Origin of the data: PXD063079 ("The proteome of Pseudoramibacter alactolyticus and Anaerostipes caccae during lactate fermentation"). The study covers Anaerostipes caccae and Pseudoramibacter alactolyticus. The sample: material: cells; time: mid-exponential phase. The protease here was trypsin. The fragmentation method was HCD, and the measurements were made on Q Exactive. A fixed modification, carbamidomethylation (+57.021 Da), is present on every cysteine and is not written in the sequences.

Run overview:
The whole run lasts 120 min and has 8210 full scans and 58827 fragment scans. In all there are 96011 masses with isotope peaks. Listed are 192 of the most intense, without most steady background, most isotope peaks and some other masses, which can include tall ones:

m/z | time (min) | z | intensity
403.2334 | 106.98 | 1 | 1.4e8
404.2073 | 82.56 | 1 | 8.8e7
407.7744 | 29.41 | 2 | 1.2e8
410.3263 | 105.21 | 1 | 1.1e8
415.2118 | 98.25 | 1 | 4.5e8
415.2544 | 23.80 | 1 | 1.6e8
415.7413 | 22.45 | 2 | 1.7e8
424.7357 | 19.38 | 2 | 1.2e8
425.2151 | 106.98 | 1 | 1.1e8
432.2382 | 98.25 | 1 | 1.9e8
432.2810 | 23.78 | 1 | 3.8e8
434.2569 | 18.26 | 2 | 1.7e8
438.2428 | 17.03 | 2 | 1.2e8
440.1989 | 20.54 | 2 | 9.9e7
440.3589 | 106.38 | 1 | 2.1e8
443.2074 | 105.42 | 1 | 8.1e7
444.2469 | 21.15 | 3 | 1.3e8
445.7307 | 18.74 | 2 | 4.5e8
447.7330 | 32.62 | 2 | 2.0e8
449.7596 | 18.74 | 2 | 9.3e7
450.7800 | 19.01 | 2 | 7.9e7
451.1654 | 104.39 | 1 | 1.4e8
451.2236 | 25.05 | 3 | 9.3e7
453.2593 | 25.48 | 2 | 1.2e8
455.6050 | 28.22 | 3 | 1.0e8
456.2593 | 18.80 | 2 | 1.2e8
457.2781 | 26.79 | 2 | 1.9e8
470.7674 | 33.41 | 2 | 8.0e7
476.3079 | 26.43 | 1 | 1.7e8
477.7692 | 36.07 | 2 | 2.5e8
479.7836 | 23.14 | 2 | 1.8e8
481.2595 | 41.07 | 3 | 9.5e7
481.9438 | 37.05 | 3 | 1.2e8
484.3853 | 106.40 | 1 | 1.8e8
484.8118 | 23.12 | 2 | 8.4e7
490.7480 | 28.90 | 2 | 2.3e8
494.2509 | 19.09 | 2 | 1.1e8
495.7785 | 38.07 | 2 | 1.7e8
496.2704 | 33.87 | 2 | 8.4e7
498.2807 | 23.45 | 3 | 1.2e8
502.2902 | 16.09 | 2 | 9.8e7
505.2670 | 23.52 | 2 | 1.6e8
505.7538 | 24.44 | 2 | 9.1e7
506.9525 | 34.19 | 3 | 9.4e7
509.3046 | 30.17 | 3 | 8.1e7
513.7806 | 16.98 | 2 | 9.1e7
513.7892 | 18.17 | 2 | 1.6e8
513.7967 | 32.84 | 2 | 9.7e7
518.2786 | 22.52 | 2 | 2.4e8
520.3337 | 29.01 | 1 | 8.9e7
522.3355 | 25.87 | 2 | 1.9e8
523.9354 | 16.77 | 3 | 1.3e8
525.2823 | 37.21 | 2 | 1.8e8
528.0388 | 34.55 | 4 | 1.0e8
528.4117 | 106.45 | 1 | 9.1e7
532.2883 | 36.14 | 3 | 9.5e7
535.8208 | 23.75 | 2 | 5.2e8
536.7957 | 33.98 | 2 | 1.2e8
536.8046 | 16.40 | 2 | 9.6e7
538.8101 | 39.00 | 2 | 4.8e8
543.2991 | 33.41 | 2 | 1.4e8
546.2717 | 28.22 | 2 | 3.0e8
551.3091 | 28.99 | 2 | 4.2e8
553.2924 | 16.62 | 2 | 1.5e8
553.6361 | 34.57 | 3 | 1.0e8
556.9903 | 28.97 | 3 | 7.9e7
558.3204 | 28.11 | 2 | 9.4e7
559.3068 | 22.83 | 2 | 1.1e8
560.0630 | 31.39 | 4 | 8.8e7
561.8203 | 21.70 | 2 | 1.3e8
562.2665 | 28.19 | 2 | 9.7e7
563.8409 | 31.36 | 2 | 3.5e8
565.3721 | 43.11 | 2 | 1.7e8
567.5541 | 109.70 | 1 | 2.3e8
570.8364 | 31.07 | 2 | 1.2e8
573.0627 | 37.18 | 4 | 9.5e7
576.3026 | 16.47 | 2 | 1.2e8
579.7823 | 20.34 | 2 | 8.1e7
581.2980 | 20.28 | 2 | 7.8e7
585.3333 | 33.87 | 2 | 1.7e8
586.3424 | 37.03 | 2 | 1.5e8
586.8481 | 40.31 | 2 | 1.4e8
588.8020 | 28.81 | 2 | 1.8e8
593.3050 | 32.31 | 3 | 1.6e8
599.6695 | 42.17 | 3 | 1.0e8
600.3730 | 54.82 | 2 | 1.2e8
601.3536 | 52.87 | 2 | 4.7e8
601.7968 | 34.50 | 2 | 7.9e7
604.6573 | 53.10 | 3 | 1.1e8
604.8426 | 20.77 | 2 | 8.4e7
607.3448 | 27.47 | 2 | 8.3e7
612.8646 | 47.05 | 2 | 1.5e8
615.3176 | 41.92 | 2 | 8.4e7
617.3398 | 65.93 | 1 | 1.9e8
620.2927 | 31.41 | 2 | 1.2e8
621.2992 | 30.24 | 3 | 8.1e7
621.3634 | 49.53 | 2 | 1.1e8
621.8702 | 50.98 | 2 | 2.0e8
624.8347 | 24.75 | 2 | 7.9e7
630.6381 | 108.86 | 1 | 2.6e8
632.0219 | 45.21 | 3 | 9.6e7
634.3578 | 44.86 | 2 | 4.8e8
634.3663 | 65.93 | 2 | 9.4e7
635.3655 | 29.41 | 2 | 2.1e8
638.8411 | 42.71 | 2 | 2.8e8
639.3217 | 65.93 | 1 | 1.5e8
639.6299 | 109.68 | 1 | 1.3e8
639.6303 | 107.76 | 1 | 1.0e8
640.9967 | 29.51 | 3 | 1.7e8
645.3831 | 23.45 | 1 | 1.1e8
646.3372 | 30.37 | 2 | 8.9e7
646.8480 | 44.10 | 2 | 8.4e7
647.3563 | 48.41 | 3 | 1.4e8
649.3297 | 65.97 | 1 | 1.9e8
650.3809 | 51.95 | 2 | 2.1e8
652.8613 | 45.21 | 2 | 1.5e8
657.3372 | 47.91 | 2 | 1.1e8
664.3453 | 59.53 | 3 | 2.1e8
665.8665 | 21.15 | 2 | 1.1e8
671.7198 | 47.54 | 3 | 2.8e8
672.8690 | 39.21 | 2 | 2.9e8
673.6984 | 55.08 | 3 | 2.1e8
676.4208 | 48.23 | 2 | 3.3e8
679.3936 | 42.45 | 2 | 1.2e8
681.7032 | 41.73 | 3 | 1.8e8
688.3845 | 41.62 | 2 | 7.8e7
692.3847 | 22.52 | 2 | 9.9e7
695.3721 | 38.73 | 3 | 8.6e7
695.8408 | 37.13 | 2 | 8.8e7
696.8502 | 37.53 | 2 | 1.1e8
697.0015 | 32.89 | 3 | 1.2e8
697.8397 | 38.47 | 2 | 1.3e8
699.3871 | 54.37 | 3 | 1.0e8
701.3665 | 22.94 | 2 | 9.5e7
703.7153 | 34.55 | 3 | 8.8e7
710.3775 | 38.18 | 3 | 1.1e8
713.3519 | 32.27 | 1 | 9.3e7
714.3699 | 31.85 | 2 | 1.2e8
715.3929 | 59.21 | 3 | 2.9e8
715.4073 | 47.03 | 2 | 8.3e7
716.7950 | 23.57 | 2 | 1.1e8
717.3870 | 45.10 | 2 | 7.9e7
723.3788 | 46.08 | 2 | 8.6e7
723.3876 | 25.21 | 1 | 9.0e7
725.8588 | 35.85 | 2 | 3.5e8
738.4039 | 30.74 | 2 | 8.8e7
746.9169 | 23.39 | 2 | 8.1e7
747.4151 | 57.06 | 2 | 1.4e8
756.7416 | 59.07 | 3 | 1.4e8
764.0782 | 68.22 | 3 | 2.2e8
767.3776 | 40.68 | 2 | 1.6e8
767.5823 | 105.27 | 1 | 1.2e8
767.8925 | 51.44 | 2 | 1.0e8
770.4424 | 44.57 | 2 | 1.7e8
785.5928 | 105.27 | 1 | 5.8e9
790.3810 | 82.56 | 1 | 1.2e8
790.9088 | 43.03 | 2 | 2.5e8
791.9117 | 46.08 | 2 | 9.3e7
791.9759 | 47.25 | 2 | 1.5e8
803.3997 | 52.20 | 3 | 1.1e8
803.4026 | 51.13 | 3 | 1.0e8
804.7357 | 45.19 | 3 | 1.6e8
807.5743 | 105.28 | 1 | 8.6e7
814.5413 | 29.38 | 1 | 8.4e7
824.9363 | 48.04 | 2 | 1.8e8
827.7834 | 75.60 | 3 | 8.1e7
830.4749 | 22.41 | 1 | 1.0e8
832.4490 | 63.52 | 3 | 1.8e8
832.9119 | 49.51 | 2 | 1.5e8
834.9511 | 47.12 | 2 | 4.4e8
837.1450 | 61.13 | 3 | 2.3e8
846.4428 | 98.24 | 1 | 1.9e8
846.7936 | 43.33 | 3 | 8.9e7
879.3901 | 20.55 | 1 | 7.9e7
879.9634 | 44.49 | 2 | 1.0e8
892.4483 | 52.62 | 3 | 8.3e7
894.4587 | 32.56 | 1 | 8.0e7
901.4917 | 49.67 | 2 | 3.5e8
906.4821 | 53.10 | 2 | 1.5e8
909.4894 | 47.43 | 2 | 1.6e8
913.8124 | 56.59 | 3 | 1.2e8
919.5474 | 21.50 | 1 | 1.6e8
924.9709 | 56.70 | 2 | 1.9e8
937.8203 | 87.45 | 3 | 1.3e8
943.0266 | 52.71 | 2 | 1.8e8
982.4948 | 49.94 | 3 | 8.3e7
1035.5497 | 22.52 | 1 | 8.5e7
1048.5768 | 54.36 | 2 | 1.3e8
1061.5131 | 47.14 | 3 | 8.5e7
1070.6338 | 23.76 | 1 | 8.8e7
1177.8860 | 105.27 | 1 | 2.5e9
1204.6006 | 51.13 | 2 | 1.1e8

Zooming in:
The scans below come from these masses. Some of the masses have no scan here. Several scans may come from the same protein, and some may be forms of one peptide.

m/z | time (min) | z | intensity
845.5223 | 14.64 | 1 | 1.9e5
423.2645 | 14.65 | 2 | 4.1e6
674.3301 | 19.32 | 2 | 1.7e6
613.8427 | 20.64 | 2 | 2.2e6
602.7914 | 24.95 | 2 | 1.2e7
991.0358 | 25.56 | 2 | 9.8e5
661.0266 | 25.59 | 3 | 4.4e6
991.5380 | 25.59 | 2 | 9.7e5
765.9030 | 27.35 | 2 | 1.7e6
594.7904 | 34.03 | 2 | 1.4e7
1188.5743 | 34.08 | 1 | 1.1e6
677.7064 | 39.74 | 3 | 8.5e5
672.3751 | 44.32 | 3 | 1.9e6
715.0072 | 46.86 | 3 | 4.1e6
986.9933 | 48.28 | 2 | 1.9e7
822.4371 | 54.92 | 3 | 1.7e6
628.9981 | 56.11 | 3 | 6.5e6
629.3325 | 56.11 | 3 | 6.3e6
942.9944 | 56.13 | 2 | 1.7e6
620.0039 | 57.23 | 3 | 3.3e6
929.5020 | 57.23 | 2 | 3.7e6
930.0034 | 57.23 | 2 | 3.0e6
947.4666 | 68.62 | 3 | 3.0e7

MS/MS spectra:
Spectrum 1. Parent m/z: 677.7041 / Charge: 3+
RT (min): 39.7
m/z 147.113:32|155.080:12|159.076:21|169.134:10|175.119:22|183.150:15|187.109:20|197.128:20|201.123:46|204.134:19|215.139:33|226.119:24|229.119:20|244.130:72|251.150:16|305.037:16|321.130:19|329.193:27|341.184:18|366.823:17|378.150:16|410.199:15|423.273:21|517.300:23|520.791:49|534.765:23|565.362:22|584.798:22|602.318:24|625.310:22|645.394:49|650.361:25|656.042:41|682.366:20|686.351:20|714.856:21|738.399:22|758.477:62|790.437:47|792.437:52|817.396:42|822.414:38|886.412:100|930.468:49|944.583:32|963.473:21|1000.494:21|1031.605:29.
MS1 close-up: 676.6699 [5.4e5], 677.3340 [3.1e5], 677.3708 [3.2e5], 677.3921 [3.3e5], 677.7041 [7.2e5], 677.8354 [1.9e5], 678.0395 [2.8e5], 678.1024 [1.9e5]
Best match: M(+15.99)NLRPEEISSVIKEQIK at M+1
Confidence in the match: 80%
Alternatives: MNLRP(+15.99)EEISSVIKEQIK at M+1 (10%)
Positional isomers that this scan does not fully resolve.
Source protein: ATP synthase subunit alpha (atpA, B0MFM7, Anaerostipes caccae)
Interpreted peaks under the best match: y1 at 147.113; y4 at 517.300; y5 at 645.394; y6 at 758.477; y8 at 944.583; y9 at 1031.605; b7 at 886.412; b7-CH4SO at 822.414; b9-H2O(2+) at 534.765; parent-CH4SO(3+) at 656.042

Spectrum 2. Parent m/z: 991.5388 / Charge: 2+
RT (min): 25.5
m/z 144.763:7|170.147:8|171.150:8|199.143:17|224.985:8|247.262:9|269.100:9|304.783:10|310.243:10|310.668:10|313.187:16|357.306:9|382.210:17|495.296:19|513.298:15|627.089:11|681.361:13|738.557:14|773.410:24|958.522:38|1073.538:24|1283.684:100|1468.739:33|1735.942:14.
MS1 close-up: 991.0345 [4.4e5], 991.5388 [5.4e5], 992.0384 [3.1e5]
Best match: VVNSLGQPIDGKGPIETEK at M+1
Confidence in the match: 90%
Source protein: ATP synthase subunit alpha (atpA, B0MFM7, Anaerostipes caccae)
Interpreted peaks: y7 at 773.410; y9 at 958.522; y10 at 1073.538; y12 at 1283.684; y14 at 1468.739; b2 at 199.143; b3 at 313.187; b5 at 513.298; b4-H2O at 382.210; b5-H2O at 495.296; b7-NH3 at 681.361; a2 at 171.150

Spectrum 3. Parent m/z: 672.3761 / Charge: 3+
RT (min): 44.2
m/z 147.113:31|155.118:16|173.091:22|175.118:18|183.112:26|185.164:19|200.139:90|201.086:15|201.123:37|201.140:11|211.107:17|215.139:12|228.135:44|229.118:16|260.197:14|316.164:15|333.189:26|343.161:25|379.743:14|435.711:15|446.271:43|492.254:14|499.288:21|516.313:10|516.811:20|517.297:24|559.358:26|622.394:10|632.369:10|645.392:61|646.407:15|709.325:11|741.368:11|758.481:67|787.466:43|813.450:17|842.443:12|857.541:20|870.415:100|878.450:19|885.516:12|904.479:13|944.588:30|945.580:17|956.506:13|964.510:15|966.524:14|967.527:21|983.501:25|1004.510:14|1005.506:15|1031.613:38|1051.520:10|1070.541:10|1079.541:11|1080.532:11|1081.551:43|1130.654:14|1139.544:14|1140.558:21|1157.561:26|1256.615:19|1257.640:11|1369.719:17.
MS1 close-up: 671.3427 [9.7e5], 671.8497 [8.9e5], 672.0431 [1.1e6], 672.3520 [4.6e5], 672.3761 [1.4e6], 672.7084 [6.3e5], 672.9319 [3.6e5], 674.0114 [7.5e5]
Best match: MNLRPEEISSVIKEQIK at M+1
Confidence in the match: 99%
Source protein: ATP synthase subunit alpha (atpA, B0MFM7, Anaerostipes caccae)
Interpreted peaks: y1 at 147.113; y2 at 260.197; y4 at 517.297; y5 at 645.392; y6 at 758.481; y6(2+) at 379.743; y7 at 857.541; y8 at 944.588; y9 at 1031.613; y9(2+) at 516.313; b6 at 741.368; b7 at 870.415; b7(2+) at 435.711; b8 at 983.501; b8(2+) at 492.254; b9 at 1070.541; b10 at 1157.561; b11 at 1256.615; b12 at 1369.719; y4-H2O at 499.288; b10-H2O at 1139.544; b10-NH3 at 1140.558; int. IS-H2O at 183.112; int. NL-CO at 200.139; int. IS at 201.123; int. NL at 228.135; y9(2+) isotope at 516.811

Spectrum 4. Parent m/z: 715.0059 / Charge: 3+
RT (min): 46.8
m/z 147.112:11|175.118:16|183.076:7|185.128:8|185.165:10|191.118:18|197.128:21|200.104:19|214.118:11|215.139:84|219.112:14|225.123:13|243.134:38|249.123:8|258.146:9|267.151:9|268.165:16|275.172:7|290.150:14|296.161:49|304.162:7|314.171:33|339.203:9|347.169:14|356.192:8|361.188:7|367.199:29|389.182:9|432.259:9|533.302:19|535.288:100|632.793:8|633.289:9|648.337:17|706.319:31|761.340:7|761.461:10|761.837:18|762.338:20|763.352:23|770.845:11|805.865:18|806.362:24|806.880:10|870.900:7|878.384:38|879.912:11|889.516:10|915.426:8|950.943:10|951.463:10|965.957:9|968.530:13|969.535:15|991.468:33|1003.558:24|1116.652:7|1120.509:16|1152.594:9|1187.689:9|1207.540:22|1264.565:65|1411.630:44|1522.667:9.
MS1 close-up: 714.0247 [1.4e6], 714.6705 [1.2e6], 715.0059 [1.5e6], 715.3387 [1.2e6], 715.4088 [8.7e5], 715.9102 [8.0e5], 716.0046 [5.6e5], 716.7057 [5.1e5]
Best match: ELAAFAQFGSELDDDTKER at M+1
Confidence in the match: 90%
Alternatives: ELAAFAQ(+0.98)FGSELDDDTKER (10%)
The extra dalton could be deamidation or an isotope peak.
Source protein: ATP synthase subunit alpha (atpA, B0MFM7, Anaerostipes caccae)
Interpreted peaks under the best match: y1 at 175.118; y2 at 304.162; y3 at 432.259; y4 at 533.302; y4(2+) at 267.151; y5 at 648.337; y6 at 763.352; y7 at 878.384; y8 at 991.468; y9 at 1120.509; y10 at 1207.540; y11 at 1264.565; y11(2+) at 632.793; y12 at 1411.630; y12(2+) at 706.319; y14(2+) at 805.865; b2 at 243.134; b3 at 314.171; y13-NH3 at 1522.667; y13-H2O(2+) at 761.340; y13-NH3(2+) at 761.837; b2-H2O at 225.123; b3-H2O at 296.161; b4-H2O at 367.199; a2 at 215.139; int. LA at 185.128; int. AF-CO at 191.118; int. AQ at 200.104; int. AF at 219.112; int. KE at 258.146; int. AAF at 290.150; int. FAQ at 347.169; int. AAFA at 361.188; y11(2+) isotope at 633.289; y13-NH3(2+) isotope at 762.338; y14(2+) isotope at 806.362

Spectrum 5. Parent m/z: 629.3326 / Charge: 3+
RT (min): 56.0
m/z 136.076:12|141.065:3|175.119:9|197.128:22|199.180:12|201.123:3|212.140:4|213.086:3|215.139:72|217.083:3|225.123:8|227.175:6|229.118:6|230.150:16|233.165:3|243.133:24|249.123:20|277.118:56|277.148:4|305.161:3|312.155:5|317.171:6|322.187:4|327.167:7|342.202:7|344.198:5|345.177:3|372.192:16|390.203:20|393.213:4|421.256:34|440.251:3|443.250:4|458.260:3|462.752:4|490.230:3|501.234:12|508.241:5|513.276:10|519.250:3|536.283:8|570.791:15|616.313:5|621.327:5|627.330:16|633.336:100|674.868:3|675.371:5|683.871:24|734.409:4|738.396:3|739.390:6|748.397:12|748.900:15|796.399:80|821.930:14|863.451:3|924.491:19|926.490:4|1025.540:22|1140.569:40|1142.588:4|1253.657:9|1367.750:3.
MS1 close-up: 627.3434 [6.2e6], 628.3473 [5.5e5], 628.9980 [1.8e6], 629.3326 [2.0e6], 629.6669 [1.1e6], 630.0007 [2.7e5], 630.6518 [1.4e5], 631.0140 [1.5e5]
Best match: ELFELIDTKYPDVFR at M+1
Confidence in the match: 99%
Source protein: ATP synthase subunit alpha (atpA, B0MFM7, Anaerostipes caccae)
Interpreted peaks: y1 at 175.119; y2 at 322.187; y3 at 421.256; y4 at 536.283; y5 at 633.336; y5(2+) at 317.171; y6 at 796.399; y7 at 924.491; y7(2+) at 462.752; y8 at 1025.540; y8(2+) at 513.276; y9 at 1140.569; y9(2+) at 570.791; y10 at 1253.657; y10(2+) at 627.330; y11(2+) at 683.871; y12(2+) at 748.397; y13(2+) at 821.930; b2 at 243.133; b3 at 390.203; b4 at 519.250; y2-NH3 at 305.161; y5-NH3 at 616.313; y11-H2O(2+) at 674.868; y12-H2O(2+) at 739.390; b2-H2O at 225.123; b3-H2O at 372.192; b4-H2O at 501.234; a2 at 215.139; int. LI-CO at 199.180; int. ID-CO at 201.123; int. TK-H2O at 212.140; int. PD at 213.086; int. DT at 217.083; int. LI at 227.175; int. ID at 229.118; int. TK at 230.150; int. FE-CO at 249.123; int. FE at 277.118; int. PDV at 312.155; int. DTK-H2O at 327.167; int. LID at 342.202; int. DTK at 345.177; int. TKY at 393.213; int. LIDT at 443.250; int. IDTK at 458.260; int. DTKY at 508.241; imm. Y at 136.076; y11-H2O(2+) isotope at 675.371; y12(2+) isotope at 748.900

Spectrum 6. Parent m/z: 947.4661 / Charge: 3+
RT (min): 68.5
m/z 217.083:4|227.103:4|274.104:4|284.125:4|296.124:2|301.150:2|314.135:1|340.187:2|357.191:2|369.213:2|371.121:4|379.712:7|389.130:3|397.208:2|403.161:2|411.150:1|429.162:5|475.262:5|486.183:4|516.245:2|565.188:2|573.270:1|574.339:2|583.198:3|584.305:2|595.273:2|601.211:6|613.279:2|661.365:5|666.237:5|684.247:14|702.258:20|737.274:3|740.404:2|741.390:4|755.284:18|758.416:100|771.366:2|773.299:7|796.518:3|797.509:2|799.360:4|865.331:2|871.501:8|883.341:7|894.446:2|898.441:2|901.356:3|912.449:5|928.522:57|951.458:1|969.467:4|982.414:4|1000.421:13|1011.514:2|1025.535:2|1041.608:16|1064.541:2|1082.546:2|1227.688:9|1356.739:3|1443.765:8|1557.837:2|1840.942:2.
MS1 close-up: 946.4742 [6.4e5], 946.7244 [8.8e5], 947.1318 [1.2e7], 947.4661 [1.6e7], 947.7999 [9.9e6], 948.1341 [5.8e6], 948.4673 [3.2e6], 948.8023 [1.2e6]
Best match: unassigned

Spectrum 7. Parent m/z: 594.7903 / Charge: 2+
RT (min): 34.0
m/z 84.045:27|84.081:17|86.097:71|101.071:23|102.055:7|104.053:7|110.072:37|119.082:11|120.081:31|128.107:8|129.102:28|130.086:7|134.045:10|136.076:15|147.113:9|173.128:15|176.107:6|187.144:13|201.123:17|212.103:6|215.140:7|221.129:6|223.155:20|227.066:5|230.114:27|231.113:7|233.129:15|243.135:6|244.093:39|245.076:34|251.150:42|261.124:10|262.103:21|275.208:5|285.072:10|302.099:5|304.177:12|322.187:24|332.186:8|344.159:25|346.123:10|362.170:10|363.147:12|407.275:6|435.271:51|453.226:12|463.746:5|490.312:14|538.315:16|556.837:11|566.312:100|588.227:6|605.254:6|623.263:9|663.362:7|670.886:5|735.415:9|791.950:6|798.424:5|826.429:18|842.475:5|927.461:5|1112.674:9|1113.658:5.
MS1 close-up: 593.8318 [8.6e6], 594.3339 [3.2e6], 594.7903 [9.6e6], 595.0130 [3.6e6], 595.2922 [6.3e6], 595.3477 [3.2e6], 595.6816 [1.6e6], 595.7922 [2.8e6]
Best match: HLALMPYTQD
Confidence in the match: 99%
Source protein: Small ribosomal subunit protein bS18 (rpsR, B0MFQ9, Anaerostipes caccae)
Interpreted peaks: y1 at 134.045; y2 at 262.103; y3 at 363.147; y5 at 623.263; b2 at 251.150; b3 at 322.187; b4 at 435.271; b5 at 566.312; b6 at 663.362; b6(2+) at 332.186; b7 at 826.429; y2-H2O at 244.093; y2-NH3 at 245.076; y3-NH3 at 346.123; y5-H2O at 605.254; b3-H2O at 304.177; a2 at 223.155; a4 at 407.275; a5 at 538.315; int. TQ-H2O at 212.103; int. TQ at 230.114; int. PY-CO at 233.129; int. PY at 261.124; int. PYT-H2O at 344.159; int. PYT at 362.170; imm. Q-NH3 at 84.045; imm. L/I at 86.097; imm. Q at 101.071; imm. M at 104.053; imm. H at 110.072; imm. Y at 136.076

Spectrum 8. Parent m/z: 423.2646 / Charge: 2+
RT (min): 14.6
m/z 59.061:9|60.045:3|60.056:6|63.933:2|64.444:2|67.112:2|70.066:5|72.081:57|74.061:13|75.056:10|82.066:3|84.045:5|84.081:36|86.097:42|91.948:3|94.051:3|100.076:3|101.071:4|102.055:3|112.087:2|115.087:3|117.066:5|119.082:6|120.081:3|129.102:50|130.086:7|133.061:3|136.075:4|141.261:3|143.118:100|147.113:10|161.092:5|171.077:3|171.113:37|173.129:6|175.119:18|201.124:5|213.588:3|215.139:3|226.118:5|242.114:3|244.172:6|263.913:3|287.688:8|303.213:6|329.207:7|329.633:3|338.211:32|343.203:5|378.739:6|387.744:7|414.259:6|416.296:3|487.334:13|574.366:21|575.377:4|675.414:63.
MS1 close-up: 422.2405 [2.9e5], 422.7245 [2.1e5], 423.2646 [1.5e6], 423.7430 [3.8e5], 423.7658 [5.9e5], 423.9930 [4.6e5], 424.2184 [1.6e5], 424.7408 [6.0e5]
Best match: AVTSAIKR
Confidence in the match: 99%
Source protein: Small ribosomal subunit protein bS18 (rpsR, B0MFQ9, Anaerostipes caccae)
Interpreted peaks: y1 at 175.119; y2 at 303.213; y3 at 416.296; y4 at 487.334; y4(2+) at 244.172; y5 at 574.366; y5(2+) at 287.688; y6 at 675.414; y6(2+) at 338.211; y7(2+) at 387.744; b2 at 171.113; y6-H2O(2+) at 329.207; y7-H2O(2+) at 378.739; a2 at 143.118; parent-H2O(2+) at 414.259; int. VT-CO at 173.129; int. VT at 201.124; imm. S at 60.045; imm. V at 72.081; imm. T at 74.061; imm. K-NH3 at 84.081; imm. L/I at 86.097; imm. R-NH3 at 112.087

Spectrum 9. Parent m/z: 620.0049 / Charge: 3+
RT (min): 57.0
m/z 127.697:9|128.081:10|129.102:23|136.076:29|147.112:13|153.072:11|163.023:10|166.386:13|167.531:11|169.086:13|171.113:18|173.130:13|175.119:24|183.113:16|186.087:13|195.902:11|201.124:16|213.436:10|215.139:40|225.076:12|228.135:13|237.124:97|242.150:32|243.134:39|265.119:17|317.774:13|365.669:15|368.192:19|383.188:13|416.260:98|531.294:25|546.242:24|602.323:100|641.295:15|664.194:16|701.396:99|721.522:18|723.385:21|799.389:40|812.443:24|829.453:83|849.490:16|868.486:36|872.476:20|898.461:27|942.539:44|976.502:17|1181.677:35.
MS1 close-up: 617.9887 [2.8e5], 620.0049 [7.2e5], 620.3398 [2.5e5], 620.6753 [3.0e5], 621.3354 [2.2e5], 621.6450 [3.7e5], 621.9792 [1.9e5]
Best match: LETSDIGTVIQVADGIAR
Confidence in the match: 99%
Source protein: ATP synthase subunit alpha (atpA, B0MFM7, Anaerostipes caccae)
Interpreted peaks: y1 at 175.119; y4 at 416.260; y5 at 531.294; y6 at 602.323; y7 at 701.396; y8 at 829.453; y9 at 942.539; b2 at 243.134; b5 at 546.242; b8-H2O at 799.389; b9-H2O at 898.461; a2 at 215.139; int. IG at 171.113; int. TV-CO at 173.130; int. TV-H2O at 183.113; int. TV at 201.124; int. QV at 228.135; int. IQ at 242.150

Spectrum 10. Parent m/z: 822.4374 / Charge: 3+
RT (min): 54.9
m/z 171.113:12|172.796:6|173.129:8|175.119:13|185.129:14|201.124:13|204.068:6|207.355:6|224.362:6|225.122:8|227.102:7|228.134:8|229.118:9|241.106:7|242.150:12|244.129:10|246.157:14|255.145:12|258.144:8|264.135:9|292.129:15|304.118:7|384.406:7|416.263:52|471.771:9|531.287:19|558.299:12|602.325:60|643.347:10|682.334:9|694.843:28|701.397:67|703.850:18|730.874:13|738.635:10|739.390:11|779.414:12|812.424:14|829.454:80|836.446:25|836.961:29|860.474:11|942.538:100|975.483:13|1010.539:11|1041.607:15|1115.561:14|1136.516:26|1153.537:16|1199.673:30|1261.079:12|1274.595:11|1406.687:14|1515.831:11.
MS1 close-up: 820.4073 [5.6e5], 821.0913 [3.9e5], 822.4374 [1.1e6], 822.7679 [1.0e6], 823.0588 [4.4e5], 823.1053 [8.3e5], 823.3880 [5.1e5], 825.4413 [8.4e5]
Against scan 9, the neutral mass is about 607.30 Da heavier. Recurring here: scan 9's y1, y4, y5, y6, y7, y8 and y9. Shifted by that mass: that scan's b5 to 1153.537 (b10 here).
Best match: QYSTKLETSDIGTVIQVADGIAR
Confidence in the match: 99%
Source protein: ATP synthase subunit alpha (atpA, B0MFM7, Anaerostipes caccae)
Interpreted peaks: y1 at 175.119; y2 at 246.157; y4 at 416.263; y5 at 531.287; y6 at 602.325; y7 at 701.397; y8 at 829.454; y9 at 942.538; y9(2+) at 471.771; y10 at 1041.607; y12 at 1199.673; b2 at 292.129; b10 at 1153.537; y8-NH3 at 812.424; b10-NH3 at 1136.516; b13-H2O at 1406.687; b13-H2O(2+) at 703.850; a2 at 264.135; int. IG at 171.113; int. TV-CO at 173.129; int. IA at 185.129; int. TV at 201.124; int. QV at 228.134; int. DI at 229.118; int. IQ at 242.150; int. GTV at 258.144

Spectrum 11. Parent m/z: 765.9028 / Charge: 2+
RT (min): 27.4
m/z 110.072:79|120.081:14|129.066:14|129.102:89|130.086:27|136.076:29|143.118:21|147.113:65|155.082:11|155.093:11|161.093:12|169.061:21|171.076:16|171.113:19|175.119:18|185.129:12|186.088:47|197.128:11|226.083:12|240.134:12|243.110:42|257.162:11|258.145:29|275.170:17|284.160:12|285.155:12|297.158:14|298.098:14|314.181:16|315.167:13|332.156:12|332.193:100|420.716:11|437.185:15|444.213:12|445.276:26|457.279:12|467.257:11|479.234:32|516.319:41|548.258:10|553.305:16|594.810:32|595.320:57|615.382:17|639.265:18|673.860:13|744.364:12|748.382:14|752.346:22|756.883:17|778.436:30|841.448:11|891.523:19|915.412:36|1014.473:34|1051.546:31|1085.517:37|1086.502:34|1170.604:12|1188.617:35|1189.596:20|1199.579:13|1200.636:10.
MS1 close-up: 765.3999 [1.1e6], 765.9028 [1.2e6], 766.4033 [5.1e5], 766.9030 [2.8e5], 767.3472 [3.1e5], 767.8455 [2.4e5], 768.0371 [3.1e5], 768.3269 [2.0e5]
Best match: GQGVHCIYVAIGQK at M+1
Confidence in the match: 99%
Source protein: ATP synthase subunit alpha (atpA, B0MFM7, Anaerostipes caccae)
Interpreted peaks: y1 at 147.113; y2 at 275.170; y3 at 332.193; y4 at 445.276; y5 at 516.319; y6 at 615.382; y7 at 778.436; y8 at 891.523; y9 at 1051.546; y10 at 1188.617; y10(2+) at 594.810; b2 at 186.088; b3 at 243.110; b5 at 479.234; b6 at 639.265; b7 at 752.346; b8 at 915.412; b9 at 1014.473; b10 at 1085.517; y1-H2O at 129.102; y1-NH3 at 130.086; y2-H2O at 257.162; y2-NH3 at 258.145; y3-H2O at 314.181; y3-NH3 at 315.167; b2-NH3 at 169.061; b3-NH3 at 226.083; parent-NH3(2+) at 756.883; int. VA-CO at 143.118; int. VA at 171.113; int. AI at 185.129; int. QGV at 285.155; int. HC at 298.098; int. CIY at 437.185; imm. H at 110.072; imm. Y at 136.076

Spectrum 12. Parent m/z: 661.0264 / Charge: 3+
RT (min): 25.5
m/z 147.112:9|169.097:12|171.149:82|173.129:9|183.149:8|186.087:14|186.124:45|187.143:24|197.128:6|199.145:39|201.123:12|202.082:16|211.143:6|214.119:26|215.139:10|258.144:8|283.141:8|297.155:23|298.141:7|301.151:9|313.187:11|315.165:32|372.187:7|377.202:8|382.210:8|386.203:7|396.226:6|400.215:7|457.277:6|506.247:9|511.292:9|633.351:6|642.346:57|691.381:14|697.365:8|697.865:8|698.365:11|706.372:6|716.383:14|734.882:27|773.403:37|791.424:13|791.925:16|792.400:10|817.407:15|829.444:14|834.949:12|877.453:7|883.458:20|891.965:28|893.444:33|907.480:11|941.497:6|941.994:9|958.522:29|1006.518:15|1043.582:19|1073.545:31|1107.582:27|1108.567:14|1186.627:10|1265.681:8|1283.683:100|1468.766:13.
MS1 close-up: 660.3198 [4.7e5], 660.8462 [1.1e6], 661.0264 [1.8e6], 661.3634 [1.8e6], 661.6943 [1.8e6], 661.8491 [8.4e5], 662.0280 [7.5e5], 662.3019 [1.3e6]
Best match: VVNSLGQPIDGKGPIETEK
Confidence in the match: 99%
Source protein: ATP synthase subunit alpha (atpA, B0MFM7, Anaerostipes caccae)
Interpreted peaks: y1 at 147.112; y3 at 377.202; y4 at 506.247; y6 at 716.383; y7 at 773.403; y9 at 958.522; y10 at 1073.545; y11 at 1186.627; y12 at 1283.683; y12(2+) at 642.346; y13(2+) at 706.372; y14 at 1468.766; y14(2+) at 734.882; y15(2+) at 791.424; y16(2+) at 834.949; y17(2+) at 891.965; y18(2+) at 941.497; b2 at 199.145; b3 at 313.187; b4 at 400.215; b13 at 1265.681; b13(2+) at 633.351; y2-H2O at 258.144; y6-H2O at 698.365; y13-H2O(2+) at 697.365; y13-NH3(2+) at 697.865; y17-NH3(2+) at 883.458; b4-H2O at 382.210; b10-NH3 at 1006.518; a2 at 171.149; int. SL-CO at 173.129; int. PI-CO at 183.149; int. GQ at 186.087; int. GK at 186.124; int. SL at 201.123; int. NS at 202.082; int. PI at 211.143; int. VN at 214.119; int. GQP at 283.141; int. NSL-H2O at 297.155; int. VNS at 301.151; int. NSL at 315.165; int. NSLG at 372.187; int. SLGQ at 386.203; int. LGQP at 396.226; y15(2+) isotope at 791.925; y18(2+) isotope at 941.994

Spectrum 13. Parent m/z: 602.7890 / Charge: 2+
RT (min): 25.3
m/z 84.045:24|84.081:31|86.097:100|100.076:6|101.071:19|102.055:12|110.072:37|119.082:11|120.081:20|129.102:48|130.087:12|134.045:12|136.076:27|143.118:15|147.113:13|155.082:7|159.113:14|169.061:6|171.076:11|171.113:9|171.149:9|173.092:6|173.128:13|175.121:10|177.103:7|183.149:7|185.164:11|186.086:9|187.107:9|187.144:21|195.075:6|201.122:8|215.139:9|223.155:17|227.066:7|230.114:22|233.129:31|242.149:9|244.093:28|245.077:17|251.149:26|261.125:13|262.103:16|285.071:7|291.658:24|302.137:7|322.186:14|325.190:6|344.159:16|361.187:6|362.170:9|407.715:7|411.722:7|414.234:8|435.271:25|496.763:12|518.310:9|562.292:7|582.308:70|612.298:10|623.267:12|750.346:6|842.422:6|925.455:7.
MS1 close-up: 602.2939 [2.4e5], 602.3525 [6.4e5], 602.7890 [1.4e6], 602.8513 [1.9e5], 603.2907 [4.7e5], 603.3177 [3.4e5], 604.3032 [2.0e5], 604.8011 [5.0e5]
Relative to scan 7, this peptide measures about 16.00 Da heavier. The peaks in common include that scan's b2, b3, b4, y1, y2 and y5. Shifted by that mass: scan 7's b5 to 582.308, b7 to 842.422.
Best match: HLALM(+15.99)PYTQD
Confidence in the match: 99%
Source protein: Small ribosomal subunit protein bS18 (rpsR, B0MFQ9, Anaerostipes caccae)
Interpreted peaks: y1 at 134.045; y2 at 262.103; y5 at 623.267; b2 at 251.149; b3 at 322.186; b4 at 435.271; b5 at 582.308; b5(2+) at 291.658; b7 at 842.422; y2-H2O at 244.093; y2-NH3 at 245.077; b5-CH4SO at 518.310; b8-H2O at 925.455; a2 at 223.155; int. TQ at 230.114; int. LM(+15.99) at 261.125; int. PYT-H2O at 344.159; int. PYT at 362.170; imm. Q-NH3 at 84.045; imm. L/I at 86.097; imm. Q at 101.071; imm. H at 110.072; imm. Y at 136.076

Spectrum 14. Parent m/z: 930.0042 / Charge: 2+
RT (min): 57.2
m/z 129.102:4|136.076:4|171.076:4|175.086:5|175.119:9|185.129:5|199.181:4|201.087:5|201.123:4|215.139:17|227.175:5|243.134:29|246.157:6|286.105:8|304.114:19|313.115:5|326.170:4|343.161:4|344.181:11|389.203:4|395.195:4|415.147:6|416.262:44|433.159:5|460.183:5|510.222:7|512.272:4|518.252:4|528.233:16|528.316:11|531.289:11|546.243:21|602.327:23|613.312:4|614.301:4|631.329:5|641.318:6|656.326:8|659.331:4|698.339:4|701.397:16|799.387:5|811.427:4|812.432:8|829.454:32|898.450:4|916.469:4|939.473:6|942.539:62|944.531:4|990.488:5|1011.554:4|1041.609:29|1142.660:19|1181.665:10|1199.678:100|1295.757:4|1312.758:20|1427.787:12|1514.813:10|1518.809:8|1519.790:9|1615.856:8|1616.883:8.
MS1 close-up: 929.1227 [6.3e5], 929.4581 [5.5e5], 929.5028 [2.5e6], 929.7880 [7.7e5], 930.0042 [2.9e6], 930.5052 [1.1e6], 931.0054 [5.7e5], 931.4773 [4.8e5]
Best match: LETSDIGTVIQVADGIAR at M+1
Confidence in the match: 99%
Source protein: ATP synthase subunit alpha (atpA, B0MFM7, Anaerostipes caccae)
Interpreted peaks: y1 at 175.119; y2 at 246.157; y4 at 416.262; y5 at 531.289; y6 at 602.327; y7 at 701.397; y8 at 829.454; y9 at 942.539; y10 at 1041.609; y11 at 1142.660; y12 at 1199.678; y13 at 1312.758; y14 at 1427.787; y15 at 1514.813; y16 at 1615.856; b2 at 243.134; b3 at 344.181; b5 at 546.243; b6 at 659.331; b9 at 916.469; y8-NH3 at 812.432; y12-H2O at 1181.665; b3-H2O at 326.170; b5-H2O at 528.233; b6-H2O at 641.318; b7-H2O at 698.339; b8-H2O at 799.387; b9-H2O at 898.450; a2 at 215.139; a6 at 631.329; int. IA at 185.129; int. TV at 201.123; int. TSD-H2O at 286.105; int. TSD at 304.114; int. VADG at 343.161; int. ETSD at 433.159

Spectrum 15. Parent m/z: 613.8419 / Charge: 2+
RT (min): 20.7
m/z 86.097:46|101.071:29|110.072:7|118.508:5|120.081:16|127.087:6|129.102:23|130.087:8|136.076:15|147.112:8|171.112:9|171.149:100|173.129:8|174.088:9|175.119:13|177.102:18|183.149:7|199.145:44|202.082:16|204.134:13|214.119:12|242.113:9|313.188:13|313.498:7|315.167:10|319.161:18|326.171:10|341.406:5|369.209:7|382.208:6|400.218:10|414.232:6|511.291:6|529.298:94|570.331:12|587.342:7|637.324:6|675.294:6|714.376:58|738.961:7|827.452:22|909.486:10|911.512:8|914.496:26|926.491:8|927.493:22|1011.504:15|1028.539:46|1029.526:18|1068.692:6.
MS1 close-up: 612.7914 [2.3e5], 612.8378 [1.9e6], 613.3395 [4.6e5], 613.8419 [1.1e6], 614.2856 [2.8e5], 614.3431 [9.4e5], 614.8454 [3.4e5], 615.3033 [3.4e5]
Against scan 12, this peptide measures about 754.39 Da lighter. Recurring here: scan 12's b2, b3, b4 and y1. Shifted by that mass, divided by the ion's charge: scan 12's y9 to 204.134 (y2 here), y10 to 319.161 (y3 here), y12 to 529.298 (y5 here), y14 to 714.376 (y7 here), y15(2+) to 414.232 (y8(2+) here).
Best match: VVNSLGQPIDGK
Confidence in the match: 99%
Source protein: ATP synthase subunit alpha (atpA, B0MFM7, Anaerostipes caccae)
Interpreted peaks: y1 at 147.112; y2 at 204.134; y3 at 319.161; y5 at 529.298; y7 at 714.376; y8 at 827.452; y8(2+) at 414.232; y9 at 914.496; y10 at 1028.539; b2 at 199.145; b3 at 313.188; b4 at 400.218; b6 at 570.331; y1-H2O at 129.102; y1-NH3 at 130.087; y5-H2O at 511.291; y10-NH3 at 1011.504; b4-H2O at 382.208; a2 at 171.149; int. LG at 171.112; int. NS-CO at 174.088; int. NS at 202.082; int. VN at 214.119; int. NSL at 315.167; int. PID at 326.171; imm. L/I at 86.097; imm. Q at 101.071

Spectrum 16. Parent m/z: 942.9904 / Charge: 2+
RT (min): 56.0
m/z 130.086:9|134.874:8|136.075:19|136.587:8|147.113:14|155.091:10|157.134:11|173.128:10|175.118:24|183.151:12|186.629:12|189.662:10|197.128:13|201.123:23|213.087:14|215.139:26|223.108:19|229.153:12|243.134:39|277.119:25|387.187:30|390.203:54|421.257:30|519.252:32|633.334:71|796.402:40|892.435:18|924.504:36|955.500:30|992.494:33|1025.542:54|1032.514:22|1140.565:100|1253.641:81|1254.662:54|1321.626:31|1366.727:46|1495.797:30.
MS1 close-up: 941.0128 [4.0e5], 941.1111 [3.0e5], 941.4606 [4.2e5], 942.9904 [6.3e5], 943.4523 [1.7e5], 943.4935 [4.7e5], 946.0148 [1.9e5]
Best match: ELFELIDTKYPDVFR
Confidence in the match: 99%
Source protein: ATP synthase subunit alpha (atpA, B0MFM7, Anaerostipes caccae)
Interpreted peaks: y1 at 175.118; y3 at 421.257; y5 at 633.334; y6 at 796.402; y7 at 924.504; y8 at 1025.542; y9 at 1140.565; y10 at 1253.641; y11 at 1366.727; y12 at 1495.797; b2 at 243.134; b3 at 390.203; b4 at 519.252; a2 at 215.139; int. PD at 213.087; int. FE at 277.119; imm. Y at 136.075

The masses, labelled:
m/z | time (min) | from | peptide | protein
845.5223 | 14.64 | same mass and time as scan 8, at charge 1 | AVTSAIKR | rpsR
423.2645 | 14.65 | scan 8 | AVTSAIKR | rpsR
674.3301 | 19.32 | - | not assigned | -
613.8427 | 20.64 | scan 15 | VVNSLGQPIDGK | atpA
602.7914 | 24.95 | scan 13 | HLALM(+15.99)PYTQD | rpsR
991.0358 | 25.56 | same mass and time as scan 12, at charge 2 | VVNSLGQPIDGKGPIETEK | atpA
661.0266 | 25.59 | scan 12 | VVNSLGQPIDGKGPIETEK | atpA
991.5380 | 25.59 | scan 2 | VVNSLGQPIDGKGPIETEK at M+1 | atpA
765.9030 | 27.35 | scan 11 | GQGVHCIYVAIGQK at M+1 | atpA
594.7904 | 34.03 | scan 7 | HLALMPYTQD | rpsR
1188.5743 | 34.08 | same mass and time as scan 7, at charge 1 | HLALMPYTQD | rpsR
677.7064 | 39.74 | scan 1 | M(+15.99)NLRPEEISSVIKEQIK at M+1 (site uncertain) | atpA
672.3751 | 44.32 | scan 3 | MNLRPEEISSVIKEQIK at M+1 | atpA
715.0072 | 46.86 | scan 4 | ELAAFAQFGSELDDDTKER at M+1 | atpA
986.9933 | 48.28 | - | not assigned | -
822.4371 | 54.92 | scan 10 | QYSTKLETSDIGTVIQVADGIAR | atpA
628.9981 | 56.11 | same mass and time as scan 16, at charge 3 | ELFELIDTKYPDVFR | atpA
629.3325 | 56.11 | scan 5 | ELFELIDTKYPDVFR at M+1 | atpA
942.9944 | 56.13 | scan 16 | ELFELIDTKYPDVFR | atpA
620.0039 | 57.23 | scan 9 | LETSDIGTVIQVADGIAR | atpA
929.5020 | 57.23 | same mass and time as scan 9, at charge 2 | LETSDIGTVIQVADGIAR | atpA
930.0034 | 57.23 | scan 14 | LETSDIGTVIQVADGIAR at M+1 | atpA
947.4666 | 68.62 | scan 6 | not assigned | -

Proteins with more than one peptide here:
- Scans 1, 2, 3, 4, 5, 9, 10, 11, 12, 14, 15 and 16: 8 peptides of ATP synthase subunit alpha (atpA, B0MFM7, Anaerostipes caccae). These scans cover residues 1-40, 107-125, 188-201, 391-409 and 459-473 of its 503 residues.
- Scans 7, 8 and 13: 2 peptides of Small ribosomal subunit protein bS18 (rpsR, B0MFQ9, Anaerostipes caccae). These scans cover residues 65-72 and 75-84 of its 84 residues.